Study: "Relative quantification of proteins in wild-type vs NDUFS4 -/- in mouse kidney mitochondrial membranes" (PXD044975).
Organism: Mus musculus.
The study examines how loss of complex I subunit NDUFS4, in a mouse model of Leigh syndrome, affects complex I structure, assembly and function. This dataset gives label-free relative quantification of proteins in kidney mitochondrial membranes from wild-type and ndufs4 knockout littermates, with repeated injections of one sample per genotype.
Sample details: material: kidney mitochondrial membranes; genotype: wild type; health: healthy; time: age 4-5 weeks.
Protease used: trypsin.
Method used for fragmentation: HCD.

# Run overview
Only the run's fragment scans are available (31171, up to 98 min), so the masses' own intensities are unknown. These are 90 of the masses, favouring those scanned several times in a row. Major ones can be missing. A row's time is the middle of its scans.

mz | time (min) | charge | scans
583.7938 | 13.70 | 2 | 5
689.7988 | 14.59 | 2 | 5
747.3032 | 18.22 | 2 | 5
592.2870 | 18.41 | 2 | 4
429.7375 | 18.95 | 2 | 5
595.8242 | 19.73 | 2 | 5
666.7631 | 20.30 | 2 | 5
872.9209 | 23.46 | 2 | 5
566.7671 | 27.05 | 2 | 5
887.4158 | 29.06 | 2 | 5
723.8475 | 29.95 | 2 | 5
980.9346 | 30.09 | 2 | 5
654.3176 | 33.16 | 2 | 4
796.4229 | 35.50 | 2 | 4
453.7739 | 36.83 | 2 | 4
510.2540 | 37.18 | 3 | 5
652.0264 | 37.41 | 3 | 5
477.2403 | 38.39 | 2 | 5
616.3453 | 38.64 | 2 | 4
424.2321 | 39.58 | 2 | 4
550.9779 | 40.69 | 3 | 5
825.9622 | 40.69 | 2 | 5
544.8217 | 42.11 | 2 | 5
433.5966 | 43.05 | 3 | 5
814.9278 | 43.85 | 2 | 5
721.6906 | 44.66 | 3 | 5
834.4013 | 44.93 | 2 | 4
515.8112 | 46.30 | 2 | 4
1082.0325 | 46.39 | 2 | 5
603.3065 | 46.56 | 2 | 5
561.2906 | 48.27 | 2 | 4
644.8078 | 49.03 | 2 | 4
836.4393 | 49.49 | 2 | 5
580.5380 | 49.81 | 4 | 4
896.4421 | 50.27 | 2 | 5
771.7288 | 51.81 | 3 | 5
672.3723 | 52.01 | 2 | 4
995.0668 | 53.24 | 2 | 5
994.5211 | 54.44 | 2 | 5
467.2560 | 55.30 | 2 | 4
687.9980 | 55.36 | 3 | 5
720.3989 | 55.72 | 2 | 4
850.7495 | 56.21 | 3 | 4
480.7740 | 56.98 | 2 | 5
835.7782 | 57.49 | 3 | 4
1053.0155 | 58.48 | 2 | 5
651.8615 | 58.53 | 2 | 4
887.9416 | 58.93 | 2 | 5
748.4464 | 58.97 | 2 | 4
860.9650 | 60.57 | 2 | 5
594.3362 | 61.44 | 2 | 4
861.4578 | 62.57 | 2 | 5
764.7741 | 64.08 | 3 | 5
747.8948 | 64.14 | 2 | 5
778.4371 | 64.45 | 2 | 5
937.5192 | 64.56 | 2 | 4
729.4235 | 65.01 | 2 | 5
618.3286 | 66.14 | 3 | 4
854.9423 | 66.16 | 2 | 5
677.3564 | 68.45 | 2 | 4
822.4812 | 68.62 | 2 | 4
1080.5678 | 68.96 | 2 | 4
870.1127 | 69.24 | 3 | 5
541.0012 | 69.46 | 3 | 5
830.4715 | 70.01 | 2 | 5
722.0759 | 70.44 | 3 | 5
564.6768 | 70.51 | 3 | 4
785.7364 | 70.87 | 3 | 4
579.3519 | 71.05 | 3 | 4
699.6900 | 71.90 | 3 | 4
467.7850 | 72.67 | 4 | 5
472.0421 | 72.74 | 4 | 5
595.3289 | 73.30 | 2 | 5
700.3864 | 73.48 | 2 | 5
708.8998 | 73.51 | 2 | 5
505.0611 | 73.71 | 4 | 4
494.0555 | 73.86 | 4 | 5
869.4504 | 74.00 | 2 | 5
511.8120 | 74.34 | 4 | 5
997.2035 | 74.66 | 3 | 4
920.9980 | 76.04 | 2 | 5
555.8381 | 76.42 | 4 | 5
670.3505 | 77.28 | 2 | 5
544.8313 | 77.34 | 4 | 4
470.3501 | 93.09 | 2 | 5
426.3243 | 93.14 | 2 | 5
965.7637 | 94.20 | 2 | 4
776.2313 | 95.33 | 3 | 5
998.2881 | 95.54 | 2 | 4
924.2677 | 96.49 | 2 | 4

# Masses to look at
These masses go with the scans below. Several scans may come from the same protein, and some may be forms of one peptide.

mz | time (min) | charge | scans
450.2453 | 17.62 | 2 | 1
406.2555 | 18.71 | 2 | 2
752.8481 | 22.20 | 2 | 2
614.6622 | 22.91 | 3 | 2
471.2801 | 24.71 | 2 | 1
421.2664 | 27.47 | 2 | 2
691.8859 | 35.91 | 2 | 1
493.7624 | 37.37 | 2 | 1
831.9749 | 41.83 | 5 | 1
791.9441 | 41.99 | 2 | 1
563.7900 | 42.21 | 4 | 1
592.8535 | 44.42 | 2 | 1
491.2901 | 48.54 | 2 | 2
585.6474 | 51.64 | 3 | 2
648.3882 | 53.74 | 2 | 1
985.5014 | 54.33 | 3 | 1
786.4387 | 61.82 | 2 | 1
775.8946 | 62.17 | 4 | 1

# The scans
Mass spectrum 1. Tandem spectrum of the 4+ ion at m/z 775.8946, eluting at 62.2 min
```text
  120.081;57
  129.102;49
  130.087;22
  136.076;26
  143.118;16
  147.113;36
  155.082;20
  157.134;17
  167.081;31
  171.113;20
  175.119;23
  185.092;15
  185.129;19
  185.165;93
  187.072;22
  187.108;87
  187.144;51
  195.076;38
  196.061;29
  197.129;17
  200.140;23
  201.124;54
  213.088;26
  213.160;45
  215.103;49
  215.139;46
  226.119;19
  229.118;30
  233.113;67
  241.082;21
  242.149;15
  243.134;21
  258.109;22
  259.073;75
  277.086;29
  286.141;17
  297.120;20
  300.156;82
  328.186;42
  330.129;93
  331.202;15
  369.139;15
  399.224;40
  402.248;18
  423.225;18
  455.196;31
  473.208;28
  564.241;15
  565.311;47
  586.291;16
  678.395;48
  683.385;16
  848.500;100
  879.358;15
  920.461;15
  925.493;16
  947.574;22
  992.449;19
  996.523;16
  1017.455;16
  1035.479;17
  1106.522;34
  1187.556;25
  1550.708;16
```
Suggested sequence: EM[Oxidation]ITLETTLEKLEGELQEANQSHQALK with an M+1 precursor
Match probability: 60%
Runners-up: something else - 40%
From: V-type proton ATPase 116 kDa subunit a 4 (Atp6v0a4, Q920R6), if the peptide is right
Peak labels:
259.073  b2-18
129.102  y1-18
147.113  y1
277.086  b2
473.208  b4-18
213.088  b2-64
130.087  y1-17
996.523  y9
925.493  y8
683.385  y6
586.291  b5-18

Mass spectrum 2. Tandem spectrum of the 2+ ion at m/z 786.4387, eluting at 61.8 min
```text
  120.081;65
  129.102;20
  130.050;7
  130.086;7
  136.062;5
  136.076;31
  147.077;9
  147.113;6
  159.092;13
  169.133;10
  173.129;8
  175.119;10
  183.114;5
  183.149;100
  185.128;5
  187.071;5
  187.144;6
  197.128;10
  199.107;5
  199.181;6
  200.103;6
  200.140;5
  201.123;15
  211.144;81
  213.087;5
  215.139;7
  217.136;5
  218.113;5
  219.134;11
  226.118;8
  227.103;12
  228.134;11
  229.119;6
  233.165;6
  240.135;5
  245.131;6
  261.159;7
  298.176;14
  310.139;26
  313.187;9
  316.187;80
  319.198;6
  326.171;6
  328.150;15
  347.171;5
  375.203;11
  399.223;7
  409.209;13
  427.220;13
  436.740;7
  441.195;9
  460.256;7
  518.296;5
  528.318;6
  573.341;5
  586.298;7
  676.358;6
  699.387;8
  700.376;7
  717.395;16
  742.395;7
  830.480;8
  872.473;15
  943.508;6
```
Suggested sequence: IAQFLSGIPETVPLS
Match probability: 99%
From: 3-ketoacyl-CoA thiolase A, peroxisomal (Acaa1a, Q921H8) (or a close relative)
Peak labels:
316.187  y3
120.081  imm. F
310.139  internal PET-18
717.395  b7
328.150  internal PET
201.123  y2-18
298.176  y3-18
427.220  internal PETV
219.134  y2
313.187  b3
699.387  b7-18
830.480  b8
742.395  y7
460.256  b4
347.171  internal AQF
185.128  b2
573.341  b5

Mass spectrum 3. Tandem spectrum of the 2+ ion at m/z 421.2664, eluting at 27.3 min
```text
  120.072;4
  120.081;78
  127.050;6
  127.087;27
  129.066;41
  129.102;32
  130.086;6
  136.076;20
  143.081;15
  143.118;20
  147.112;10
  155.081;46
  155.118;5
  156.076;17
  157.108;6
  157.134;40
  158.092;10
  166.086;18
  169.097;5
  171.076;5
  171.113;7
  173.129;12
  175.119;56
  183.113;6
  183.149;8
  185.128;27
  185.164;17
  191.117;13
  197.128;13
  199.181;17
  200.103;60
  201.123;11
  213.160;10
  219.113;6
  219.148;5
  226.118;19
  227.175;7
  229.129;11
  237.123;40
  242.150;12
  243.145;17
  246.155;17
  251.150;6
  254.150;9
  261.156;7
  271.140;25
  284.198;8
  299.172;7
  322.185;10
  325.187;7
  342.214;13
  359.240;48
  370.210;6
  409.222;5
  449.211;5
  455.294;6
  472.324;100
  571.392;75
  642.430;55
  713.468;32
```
Suggested sequence: GAAAVLLAR
Match probability: 99%
From: 3-ketoacyl-CoA thiolase A, peroxisomal (Acaa1a, Q921H8) (or a close relative)
Peak labels:
472.324  y4
571.392  y5
200.103  b3
175.119  y1
642.430  y6
359.240  y3
129.066  b2
157.134  internal LA-28
713.468  y7
185.128  internal LA
271.140  b4
143.118  internal AV-28
243.145  a4
246.155  y2
185.164  internal VL-28
199.181  internal LL-28
143.081  internal AA
342.214  y3-17
242.150  internal AAV
229.129  y2-17
158.092  y1-17
213.160  internal VL
284.198  internal AVL
227.175  internal LL
171.113  internal AV
370.210  b5
157.108  y1-18
455.294  y4-17

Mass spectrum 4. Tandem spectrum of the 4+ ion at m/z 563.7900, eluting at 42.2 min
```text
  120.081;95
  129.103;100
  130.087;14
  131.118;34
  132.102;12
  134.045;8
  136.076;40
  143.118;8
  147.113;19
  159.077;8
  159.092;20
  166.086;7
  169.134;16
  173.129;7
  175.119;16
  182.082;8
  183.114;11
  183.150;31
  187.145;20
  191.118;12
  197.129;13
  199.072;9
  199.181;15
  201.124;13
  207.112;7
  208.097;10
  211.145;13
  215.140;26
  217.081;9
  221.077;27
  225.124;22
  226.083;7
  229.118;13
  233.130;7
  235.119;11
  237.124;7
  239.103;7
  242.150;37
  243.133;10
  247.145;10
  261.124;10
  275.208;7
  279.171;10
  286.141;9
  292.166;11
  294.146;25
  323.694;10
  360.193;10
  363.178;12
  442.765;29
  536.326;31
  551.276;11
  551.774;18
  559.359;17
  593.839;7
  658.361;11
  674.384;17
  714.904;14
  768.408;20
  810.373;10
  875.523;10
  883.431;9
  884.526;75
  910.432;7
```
Suggested sequence: FSEMDTLLEDPVTKEEIKK
Match probability: 90%
From: V-type proton ATPase 116 kDa subunit a 4 (Atp6v0a4, Q920R6)
Peak labels:
129.103  y1-18
120.081  imm. F
536.326  y9^2
147.113  y1
130.087  y1-17
714.904  y12^2
658.361  y11^2
875.523  y7
323.694  y5^2
593.839  y10^2
275.208  y2
207.112  a2

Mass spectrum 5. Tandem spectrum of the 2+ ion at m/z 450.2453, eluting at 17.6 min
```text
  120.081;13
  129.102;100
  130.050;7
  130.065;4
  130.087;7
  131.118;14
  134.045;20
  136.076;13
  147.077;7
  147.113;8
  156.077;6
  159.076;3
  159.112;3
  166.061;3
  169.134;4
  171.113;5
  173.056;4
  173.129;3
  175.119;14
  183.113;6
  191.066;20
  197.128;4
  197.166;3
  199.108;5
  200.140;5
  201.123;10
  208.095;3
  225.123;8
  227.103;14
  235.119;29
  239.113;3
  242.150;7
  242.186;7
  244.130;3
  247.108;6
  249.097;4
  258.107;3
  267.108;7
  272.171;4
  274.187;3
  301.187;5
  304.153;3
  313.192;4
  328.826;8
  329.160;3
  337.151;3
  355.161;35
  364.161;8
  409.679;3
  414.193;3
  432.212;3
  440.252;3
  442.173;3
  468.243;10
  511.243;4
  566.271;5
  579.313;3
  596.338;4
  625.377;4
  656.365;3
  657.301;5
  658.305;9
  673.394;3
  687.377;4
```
Suggested sequence: LKPEQLGD
Match probability: 75%
Runners-up: something else - 25%
From: 3-ketoacyl-CoA thiolase A, peroxisomal (Acaa1a, Q921H8) (or a close relative), if the peptide is right
Peak labels:
134.045  y1
191.066  y2
658.305  y6
242.186  b2
173.056  y2-18
596.338  b5
414.193  y4-18
432.212  y4
579.313  b5-17
304.153  y3

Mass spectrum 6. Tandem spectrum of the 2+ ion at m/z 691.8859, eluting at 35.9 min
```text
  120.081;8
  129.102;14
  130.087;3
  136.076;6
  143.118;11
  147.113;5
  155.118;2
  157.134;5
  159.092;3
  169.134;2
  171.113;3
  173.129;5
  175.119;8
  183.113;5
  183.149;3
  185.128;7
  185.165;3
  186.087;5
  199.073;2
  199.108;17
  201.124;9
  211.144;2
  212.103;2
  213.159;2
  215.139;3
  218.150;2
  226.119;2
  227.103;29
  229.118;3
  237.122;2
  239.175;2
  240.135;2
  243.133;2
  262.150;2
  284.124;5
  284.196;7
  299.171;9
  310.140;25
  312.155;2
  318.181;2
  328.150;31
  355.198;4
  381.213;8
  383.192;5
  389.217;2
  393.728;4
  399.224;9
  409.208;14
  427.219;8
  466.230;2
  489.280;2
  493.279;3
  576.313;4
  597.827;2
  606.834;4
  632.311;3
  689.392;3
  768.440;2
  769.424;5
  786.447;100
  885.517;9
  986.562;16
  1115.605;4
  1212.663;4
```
Suggested sequence: GIPETVPLSTVNR
Match probability: 99%
From: 3-ketoacyl-CoA thiolase A, peroxisomal (Acaa1a, Q921H8) (or a close relative)
Peak labels:
786.447  y7
328.150  internal PET
310.140  internal PET-18
986.562  y9
143.118  a2
399.224  internal PLST
885.517  y8
175.119  y1
427.219  internal PETV
769.424  y7-17
576.313  y5
1212.663  y11
1115.605  y10
393.728  y7^2
606.834  y11^2
171.113  b2
689.392  y6
597.827  y11-18^2
768.440  y7-18
489.280  y4

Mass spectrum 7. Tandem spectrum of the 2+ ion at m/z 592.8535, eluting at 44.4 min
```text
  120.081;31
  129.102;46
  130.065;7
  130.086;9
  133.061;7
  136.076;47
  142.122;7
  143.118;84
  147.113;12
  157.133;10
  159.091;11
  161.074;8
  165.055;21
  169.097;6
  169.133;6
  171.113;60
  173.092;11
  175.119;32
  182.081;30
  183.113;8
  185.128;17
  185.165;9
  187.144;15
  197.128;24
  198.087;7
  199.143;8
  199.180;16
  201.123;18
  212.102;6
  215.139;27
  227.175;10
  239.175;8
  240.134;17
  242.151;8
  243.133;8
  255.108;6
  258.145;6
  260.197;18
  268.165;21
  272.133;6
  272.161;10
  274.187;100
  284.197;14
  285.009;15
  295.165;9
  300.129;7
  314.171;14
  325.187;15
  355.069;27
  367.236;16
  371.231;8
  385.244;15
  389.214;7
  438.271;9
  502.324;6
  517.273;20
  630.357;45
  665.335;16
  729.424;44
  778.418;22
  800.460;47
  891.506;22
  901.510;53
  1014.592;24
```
Suggested sequence: AVLTAVLQDVR
Match probability: 99%
From: 3-ketoacyl-CoA thiolase A, peroxisomal (Acaa1a, Q921H8)
Peak labels:
274.187  y2
143.118  a2
171.113  b2
901.510  y8
800.460  y7
630.357  y5
729.424  y6
175.119  y1
215.139  internal LT
1014.592  y9
197.128  internal LT-18
517.273  y4
367.236  b4-18
385.244  b4
187.144  internal LT-28
284.197  b3
173.092  internal TA
272.161  internal TAV
438.271  b5-18
242.151  internal LQ
389.214  y3

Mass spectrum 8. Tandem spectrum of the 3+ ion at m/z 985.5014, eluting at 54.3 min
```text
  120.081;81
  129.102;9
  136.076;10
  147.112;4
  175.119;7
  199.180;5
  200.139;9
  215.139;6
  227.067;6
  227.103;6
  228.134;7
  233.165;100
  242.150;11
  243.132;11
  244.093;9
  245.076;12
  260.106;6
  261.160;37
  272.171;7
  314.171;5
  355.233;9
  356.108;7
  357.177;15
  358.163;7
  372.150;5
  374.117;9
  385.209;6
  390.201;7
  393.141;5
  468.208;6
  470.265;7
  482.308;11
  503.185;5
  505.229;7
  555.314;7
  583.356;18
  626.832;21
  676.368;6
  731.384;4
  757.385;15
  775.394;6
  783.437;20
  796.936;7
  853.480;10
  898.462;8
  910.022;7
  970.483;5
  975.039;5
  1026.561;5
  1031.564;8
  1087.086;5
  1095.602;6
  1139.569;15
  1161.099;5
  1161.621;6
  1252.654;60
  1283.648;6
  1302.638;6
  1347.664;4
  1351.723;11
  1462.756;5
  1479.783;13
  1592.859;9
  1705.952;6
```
Suggested sequence: FLEDEMQNEILIQVPEKDAETPLPR
Match probability: 99%
From: V-type proton ATPase 116 kDa subunit a 4 (Atp6v0a4, Q920R6)
Peak labels:
233.165  a2
120.081  imm. F
1252.654  y11
261.160  b2
626.832  y11^2
783.437  y7
583.356  y5
357.177  internal NEI
1479.783  y13
245.076  internal ED
1351.723  y12
243.132  internal LE
482.308  y4
242.150  internal IQ
853.480  y15^2
200.139  internal QV-28
355.233  internal LIQ
244.093  internal NE
1592.859  y14
374.117  internal EDE
1031.564  y18^2
898.462  y8
175.119  y1
356.108  internal EDE-18
272.171  y2
390.201  b3
228.134  internal QV
796.936  y14^2
505.229  b4
910.022  y16^2
358.163  internal LED
676.368  y12^2
227.103  internal PE
215.139  internal LE-28
227.067  internal ED-18
1095.602  y19^2
1705.952  y15
260.106  internal MQ
1026.561  y9
372.150  internal QNE
1462.756  y13-17
1087.086  y19-17^2
1347.664  y23^2
731.384  y13-18^2

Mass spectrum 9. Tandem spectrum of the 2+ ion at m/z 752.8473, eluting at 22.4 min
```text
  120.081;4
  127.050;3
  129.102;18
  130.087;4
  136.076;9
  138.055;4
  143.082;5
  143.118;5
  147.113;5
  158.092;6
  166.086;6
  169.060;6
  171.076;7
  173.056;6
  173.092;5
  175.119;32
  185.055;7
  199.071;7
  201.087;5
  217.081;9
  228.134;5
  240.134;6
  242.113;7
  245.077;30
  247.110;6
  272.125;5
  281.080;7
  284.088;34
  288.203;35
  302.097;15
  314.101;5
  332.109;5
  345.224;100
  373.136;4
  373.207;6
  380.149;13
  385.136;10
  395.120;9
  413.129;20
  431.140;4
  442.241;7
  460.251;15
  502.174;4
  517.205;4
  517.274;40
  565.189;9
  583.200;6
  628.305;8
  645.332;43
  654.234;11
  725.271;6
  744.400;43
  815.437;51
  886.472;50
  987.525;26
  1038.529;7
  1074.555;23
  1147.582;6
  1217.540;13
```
Suggested sequence: EGDESTAAVQGN[Deamidated]GLR
Match probability: 99%
From: Na(+)/dicarboxylate cotransporter 3 (Slc13a3, Q91Y63)
Peak labels:
345.224  y3
815.437  y8
886.472  y9
645.332  y6
744.400  y7
517.274  y5
288.203  y2
284.088  b3-18
175.119  y1
245.077  internal DE
987.525  y10
1074.555  y11
413.129  b4-18
302.097  b3
460.251  y4
217.081  internal ES
628.305  y6-17
442.241  y4-18
199.071  internal ES-18
158.092  y1-17
169.060  b2-18
173.056  internal GD
228.134  internal VQ
143.082  internal AA
173.092  internal TA
314.101  internal DES-18
332.109  internal DES
431.140  b4

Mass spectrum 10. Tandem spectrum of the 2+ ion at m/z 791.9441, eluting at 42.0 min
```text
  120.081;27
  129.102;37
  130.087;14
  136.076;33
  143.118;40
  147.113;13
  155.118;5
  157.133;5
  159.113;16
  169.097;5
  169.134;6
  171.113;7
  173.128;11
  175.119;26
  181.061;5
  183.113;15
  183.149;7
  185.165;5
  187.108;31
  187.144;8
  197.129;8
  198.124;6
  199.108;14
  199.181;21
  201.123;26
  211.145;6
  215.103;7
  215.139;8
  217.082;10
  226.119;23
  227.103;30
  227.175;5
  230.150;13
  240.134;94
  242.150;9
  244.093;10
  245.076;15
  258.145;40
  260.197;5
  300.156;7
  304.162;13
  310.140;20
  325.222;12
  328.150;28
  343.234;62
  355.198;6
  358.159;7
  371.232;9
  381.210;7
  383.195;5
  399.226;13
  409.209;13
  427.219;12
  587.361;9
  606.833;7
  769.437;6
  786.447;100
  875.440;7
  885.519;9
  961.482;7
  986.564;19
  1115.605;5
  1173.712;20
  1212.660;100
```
Relative to scan 6, the neutral mass is about 200.12 Da heavier. The peaks in common include scan 6's y1, y7, y8, y9, y10, y11 and y11^2. Shifted by that mass: scan 6's b2 to 371.232 (b4 here).
Suggested sequence: LSGIPETVPLSTVNR
Match probability: 99%
From: 3-ketoacyl-CoA thiolase A, peroxisomal (Acaa1a, Q921H8) (or a close relative)
Peak labels:
1212.660  y11
786.447  y7
240.134  b3-18
343.234  a4
258.145  b3
143.118  internal GI-28
227.103  internal PE
328.150  internal PET
201.123  b2
175.119  y1
310.140  internal PET-18
986.564  y9
183.113  b2-18
199.108  internal PE-28
399.226  internal PLST
230.150  a3
427.219  internal PETV
173.128  a2
371.232  b4
885.519  y8
197.129  internal VP
171.113  internal GI
183.149  internal IP-28
606.833  y11^2
211.145  internal IP
355.198  internal SGIP
169.134  internal VP-28
1115.605  y10

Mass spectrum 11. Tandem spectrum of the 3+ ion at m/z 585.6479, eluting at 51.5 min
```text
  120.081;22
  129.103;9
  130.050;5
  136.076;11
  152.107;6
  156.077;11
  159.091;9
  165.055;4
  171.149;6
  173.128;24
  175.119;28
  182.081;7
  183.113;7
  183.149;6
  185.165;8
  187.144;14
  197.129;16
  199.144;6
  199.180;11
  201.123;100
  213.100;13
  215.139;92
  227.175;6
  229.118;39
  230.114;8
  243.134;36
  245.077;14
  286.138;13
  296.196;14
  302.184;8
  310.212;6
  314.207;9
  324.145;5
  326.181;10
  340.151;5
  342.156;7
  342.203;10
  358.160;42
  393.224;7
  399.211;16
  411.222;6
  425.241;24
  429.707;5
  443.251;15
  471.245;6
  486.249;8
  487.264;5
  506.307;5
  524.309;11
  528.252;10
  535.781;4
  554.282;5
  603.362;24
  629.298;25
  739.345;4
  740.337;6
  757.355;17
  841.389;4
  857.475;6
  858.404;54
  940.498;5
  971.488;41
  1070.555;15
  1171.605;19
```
Suggested sequence: LEDLITVITQTESHR
Match probability: 99%
From: V-type proton ATPase 116 kDa subunit a 4 (Atp6v0a4, Q920R6)
Peak labels:
201.123  internal TV
215.139  a2
858.404  y7
358.160  b3
971.488  y8
229.118  internal DL
243.134  b2
175.119  y1
629.298  y5
173.128  internal TV-28
1171.605  y10
757.355  y6
399.211  y3
443.251  a4
1070.555  y9
296.196  internal ITV-18
245.077  internal ED
199.180  internal LI-28
342.203  internal DLI
528.252  y4
314.207  internal ITV
230.114  internal TQ
486.249  y8^2
183.113  internal TV-18
471.245  b4
740.337  y6-17
227.175  internal LI
340.151  b3-18
429.707  y7^2
739.345  y6-18
535.781  y9^2

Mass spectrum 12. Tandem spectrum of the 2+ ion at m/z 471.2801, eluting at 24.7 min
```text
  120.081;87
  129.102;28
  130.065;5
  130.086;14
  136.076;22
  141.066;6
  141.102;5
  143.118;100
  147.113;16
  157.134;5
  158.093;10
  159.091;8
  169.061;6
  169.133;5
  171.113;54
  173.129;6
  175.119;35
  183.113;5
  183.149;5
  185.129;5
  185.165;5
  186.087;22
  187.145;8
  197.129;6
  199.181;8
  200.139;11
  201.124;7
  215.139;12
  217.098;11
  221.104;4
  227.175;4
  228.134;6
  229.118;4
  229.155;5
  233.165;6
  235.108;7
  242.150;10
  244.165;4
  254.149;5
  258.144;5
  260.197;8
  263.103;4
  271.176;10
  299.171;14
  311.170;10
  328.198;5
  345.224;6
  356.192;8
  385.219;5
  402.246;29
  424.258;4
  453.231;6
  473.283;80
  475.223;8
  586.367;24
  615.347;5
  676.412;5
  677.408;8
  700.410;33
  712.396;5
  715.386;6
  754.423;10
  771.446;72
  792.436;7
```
Suggested sequence: AVANIAGGIR
Match probability: 99%
From: 3-ketoacyl-CoA thiolase A, peroxisomal (Acaa1a, Q921H8) (or a close relative)
Peak labels:
143.118  a2
473.283  y5
771.446  y8
171.113  b2
175.119  y1
700.410  y7
402.246  y4
586.367  y6
186.087  internal AN
299.171  internal ANI
200.139  internal NI-28
271.176  y2-17
158.093  y1-17
754.423  y8-17
242.150  b3
356.192  b4
345.224  y3
228.134  internal NI
185.129  internal IA
385.219  y4-17
328.198  y3-17
157.134  internal IA-28

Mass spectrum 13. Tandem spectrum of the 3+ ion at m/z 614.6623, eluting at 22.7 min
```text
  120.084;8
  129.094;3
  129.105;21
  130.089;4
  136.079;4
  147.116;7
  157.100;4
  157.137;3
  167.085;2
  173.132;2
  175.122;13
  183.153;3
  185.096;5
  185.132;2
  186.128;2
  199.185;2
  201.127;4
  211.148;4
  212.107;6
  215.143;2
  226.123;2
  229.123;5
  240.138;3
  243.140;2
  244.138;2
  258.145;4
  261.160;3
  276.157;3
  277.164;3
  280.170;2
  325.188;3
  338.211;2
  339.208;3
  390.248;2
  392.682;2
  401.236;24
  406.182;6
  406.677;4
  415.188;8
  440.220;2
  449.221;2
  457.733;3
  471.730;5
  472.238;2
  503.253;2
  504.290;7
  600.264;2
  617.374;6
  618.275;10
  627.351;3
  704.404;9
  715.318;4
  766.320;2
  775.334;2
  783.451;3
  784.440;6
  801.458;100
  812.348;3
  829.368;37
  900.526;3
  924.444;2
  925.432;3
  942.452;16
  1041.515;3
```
Suggested sequence: no reliable match

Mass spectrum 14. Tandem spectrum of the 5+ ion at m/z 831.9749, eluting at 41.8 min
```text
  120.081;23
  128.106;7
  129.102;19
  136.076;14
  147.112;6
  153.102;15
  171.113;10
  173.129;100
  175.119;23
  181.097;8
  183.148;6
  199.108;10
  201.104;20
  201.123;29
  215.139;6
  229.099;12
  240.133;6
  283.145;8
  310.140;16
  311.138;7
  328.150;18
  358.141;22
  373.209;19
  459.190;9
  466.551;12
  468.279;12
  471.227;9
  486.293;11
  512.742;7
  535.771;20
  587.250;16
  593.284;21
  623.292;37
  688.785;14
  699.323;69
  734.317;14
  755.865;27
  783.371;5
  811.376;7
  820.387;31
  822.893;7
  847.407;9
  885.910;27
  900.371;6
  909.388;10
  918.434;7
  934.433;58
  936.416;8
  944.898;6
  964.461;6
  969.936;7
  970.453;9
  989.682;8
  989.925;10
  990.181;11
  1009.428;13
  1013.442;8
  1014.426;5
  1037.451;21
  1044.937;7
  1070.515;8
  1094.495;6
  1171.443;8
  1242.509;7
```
Suggested sequence: TVPTEMQFLASSEGGHTEDAEAPMELPDDSKEEEHRR
Match probability: 90%
From: Na(+)/dicarboxylate cotransporter 3 (Slc13a3, Q91Y63)
Peak labels:
173.129  a2
699.323  y11^2
934.433  b8
623.292  y15^3
820.387  y13^2
201.123  b2
885.910  y14^2
755.865  y12^2
120.081  imm. F
175.119  y1
358.141  internal PME
593.284  y9^2
535.771  y8^2
201.104  internal PM-28
328.150  internal PTE
310.140  internal PTE-18
587.250  internal PTEMQ
734.317  internal PTEMQF
229.099  internal PM
468.279  y3
466.551  y11^3
199.108  internal PT
171.113  internal PT-28
471.227  internal PMEL
459.190  internal PTEM
1013.442  y27^3
181.097  internal PT-18
811.376  y13-18^2

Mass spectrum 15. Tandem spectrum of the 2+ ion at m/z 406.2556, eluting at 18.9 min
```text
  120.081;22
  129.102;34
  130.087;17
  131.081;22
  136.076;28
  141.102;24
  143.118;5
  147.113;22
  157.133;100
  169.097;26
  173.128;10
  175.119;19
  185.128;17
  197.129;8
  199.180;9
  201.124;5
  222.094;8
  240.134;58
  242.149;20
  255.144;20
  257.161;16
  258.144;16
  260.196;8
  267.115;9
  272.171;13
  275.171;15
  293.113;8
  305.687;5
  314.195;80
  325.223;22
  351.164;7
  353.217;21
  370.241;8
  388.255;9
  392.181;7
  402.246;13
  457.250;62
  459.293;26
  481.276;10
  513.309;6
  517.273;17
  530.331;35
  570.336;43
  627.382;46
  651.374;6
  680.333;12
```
Suggested sequence: AIPAALQK
Match probability: 99%
From: 3-ketoacyl-CoA thiolase A, peroxisomal (Acaa1a, Q921H8) (or a close relative)
Peak labels:
157.133  a2
314.195  y6^2
240.134  internal PAA
627.382  y6
530.331  y5
129.102  y1-18
169.097  internal PA
459.293  y4
141.102  internal PA-28
147.113  y1
325.223  a4
353.217  b4
242.149  internal LQ
185.128  b2
130.087  y1-17
257.161  y2-18
258.144  y2-17
275.171  y2
481.276  internal PAALQ
388.255  y3

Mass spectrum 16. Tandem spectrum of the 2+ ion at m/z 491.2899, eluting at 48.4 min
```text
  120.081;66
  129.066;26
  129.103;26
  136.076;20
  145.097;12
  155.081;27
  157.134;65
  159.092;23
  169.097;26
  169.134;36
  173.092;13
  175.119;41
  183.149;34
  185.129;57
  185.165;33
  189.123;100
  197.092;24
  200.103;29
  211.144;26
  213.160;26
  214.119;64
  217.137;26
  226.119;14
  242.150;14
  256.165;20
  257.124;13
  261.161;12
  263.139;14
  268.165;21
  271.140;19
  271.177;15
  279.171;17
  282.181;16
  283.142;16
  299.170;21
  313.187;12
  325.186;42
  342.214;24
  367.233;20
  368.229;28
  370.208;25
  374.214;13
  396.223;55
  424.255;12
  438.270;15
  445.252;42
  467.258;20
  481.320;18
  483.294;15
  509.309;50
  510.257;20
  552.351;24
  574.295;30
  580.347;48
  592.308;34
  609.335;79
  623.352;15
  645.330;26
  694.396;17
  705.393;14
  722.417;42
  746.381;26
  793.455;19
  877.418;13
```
Suggested sequence: VNPLGGAIALG
Match probability: 99%
From: 3-ketoacyl-CoA thiolase A, peroxisomal (Acaa1a, Q921H8) (or a close relative)
Peak labels:
189.123  y2
609.335  b7
214.119  b2
396.223  internal PLGGA
509.309  internal PLGGAI
325.186  internal NPL
722.417  b8
592.308  b7-17
197.092  b2-17
299.170  internal LGGA
268.165  internal PLG
256.165  internal AIA
793.455  b9
705.393  b8-17
242.150  y3-18
313.187  internal GAIA
424.255  b4

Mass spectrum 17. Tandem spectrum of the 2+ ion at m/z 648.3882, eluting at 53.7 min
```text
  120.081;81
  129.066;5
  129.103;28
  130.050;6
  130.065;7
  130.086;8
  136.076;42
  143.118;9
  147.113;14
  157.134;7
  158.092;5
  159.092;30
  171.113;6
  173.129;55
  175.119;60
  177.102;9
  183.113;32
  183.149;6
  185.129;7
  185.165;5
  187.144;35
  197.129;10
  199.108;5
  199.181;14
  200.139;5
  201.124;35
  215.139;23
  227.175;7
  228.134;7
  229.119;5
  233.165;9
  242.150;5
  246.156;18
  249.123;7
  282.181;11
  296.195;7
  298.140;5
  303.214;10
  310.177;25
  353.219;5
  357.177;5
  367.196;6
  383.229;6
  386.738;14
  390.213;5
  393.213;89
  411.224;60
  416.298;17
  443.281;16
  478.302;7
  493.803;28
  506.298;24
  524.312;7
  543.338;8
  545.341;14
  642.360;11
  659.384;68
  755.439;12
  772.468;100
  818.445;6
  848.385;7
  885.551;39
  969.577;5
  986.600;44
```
Suggested sequence: [Gln->pyro-Glu]-QVVTLLNELKR
Match probability: 99%
From: 3-ketoacyl-CoA thiolase A, peroxisomal (Acaa1a, Q921H8) (or a close relative)
Peak labels:
772.468  y6
393.213  b4-18
659.384  y5
411.224  b4
175.119  y1
173.129  internal VT-28
986.600  y8
885.551  y7
201.124  internal VT
187.144  internal TL-28
183.113  a2
493.803  y8^2
310.177  b3
506.298  b5-18
215.139  internal TL
416.298  y3
443.281  y7^2
199.181  internal LL-28
386.738  y6^2
545.341  y4
755.439  y6-17
282.181  a3
642.360  y5-17
303.214  y2
197.129  internal TL-18
543.338  y9^2
524.312  b5
228.134  internal LN
227.175  internal LL
383.229  a4
200.139  internal LN-28
158.092  y1-17
357.177  internal LNE
969.577  y8-17

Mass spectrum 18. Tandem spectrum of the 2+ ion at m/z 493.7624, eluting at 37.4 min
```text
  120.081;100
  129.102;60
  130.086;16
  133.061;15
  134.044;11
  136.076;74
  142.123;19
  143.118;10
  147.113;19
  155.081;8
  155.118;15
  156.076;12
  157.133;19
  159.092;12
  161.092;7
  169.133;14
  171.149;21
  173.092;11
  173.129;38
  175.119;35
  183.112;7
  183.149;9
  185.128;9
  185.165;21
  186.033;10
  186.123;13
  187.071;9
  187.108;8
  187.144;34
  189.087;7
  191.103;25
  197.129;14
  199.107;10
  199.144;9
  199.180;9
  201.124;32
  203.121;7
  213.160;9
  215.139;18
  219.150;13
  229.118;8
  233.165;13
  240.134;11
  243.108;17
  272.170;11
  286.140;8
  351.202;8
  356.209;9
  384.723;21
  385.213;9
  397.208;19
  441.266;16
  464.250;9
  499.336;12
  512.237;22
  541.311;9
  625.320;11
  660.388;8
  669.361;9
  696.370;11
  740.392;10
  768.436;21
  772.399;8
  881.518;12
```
Suggested sequence: LTFLN[Deamidated]SYK
Match probability: 85%
Runners-up: something else - 15%
From: V-type proton ATPase 116 kDa subunit a 4 (Atp6v0a4, Q920R6)
Peak labels:
120.081  imm. F
136.076  imm. Y
129.102  y1-18
187.144  a2
512.237  y4
147.113  y1
397.208  y3
215.139  b2
130.086  y1-17
197.129  b2-18
625.320  y5

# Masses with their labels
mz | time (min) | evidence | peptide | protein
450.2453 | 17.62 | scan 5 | LKPEQLGD (uncertain) | Acaa1a (or a close relative), if the peptide is right
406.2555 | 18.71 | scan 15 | AIPAALQK | Acaa1a (or a close relative)
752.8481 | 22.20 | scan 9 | EGDESTAAVQGN[Deamidated]GLR | Slc13a3
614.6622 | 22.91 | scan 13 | unassigned | -
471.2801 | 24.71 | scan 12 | AVANIAGGIR | Acaa1a (or a close relative)
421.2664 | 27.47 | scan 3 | GAAAVLLAR | Acaa1a (or a close relative)
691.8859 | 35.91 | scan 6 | GIPETVPLSTVNR | Acaa1a (or a close relative)
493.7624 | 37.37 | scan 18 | LTFLN[Deamidated]SYK | Atp6v0a4
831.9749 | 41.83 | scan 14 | TVPTEMQFLASSEGGHTEDAEAPMELPDDSKEEEHRR | Slc13a3
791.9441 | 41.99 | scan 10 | LSGIPETVPLSTVNR | Acaa1a (or a close relative)
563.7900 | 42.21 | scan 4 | FSEMDTLLEDPVTKEEIKK | Atp6v0a4
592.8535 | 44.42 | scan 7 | AVLTAVLQDVR | Acaa1a
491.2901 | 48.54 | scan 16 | VNPLGGAIALG | Acaa1a (or a close relative)
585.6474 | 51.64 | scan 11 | LEDLITVITQTESHR | Atp6v0a4
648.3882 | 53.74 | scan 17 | [Gln->pyro-Glu]-QVVTLLNELKR | Acaa1a (or a close relative)
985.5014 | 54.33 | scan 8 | FLEDEMQNEILIQVPEKDAETPLPR | Atp6v0a4
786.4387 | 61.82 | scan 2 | IAQFLSGIPETVPLS | Acaa1a (or a close relative)
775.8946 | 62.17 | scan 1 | EM[Oxidation]ITLETTLEKLEGELQEANQSHQALK with an M+1 precursor (uncertain) | Atp6v0a4, if the peptide is right

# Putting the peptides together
- Scans 2, 3, 6, 7, 10, 12, 15, 16 and 17: 9 peptides of 3-ketoacyl-CoA thiolase A, peroxisomal (Acaa1a, Q921H8). These scans cover residues 67-77, 103-121, 129-138, 281-289, 324-331, 366-376 and 386-396 of its 424 residues. 8 of the peptides could also come from a close relative. Scan 5 may belong here too.
- Scans 4, 8, 11 and 18: 4 peptides of V-type proton ATPase 116 kDa subunit a 4 (Atp6v0a4, Q920R6). These scans cover residues 67-91, 201-219, 267-281 and 533-540 of its 833 residues. Scan 1 may belong here too.
- Scans 9 and 14: 2 peptides of Na(+)/dicarboxylate cotransporter 3 (Slc13a3, Q91Y63). These scans cover residues 175-226 of its 600 residues.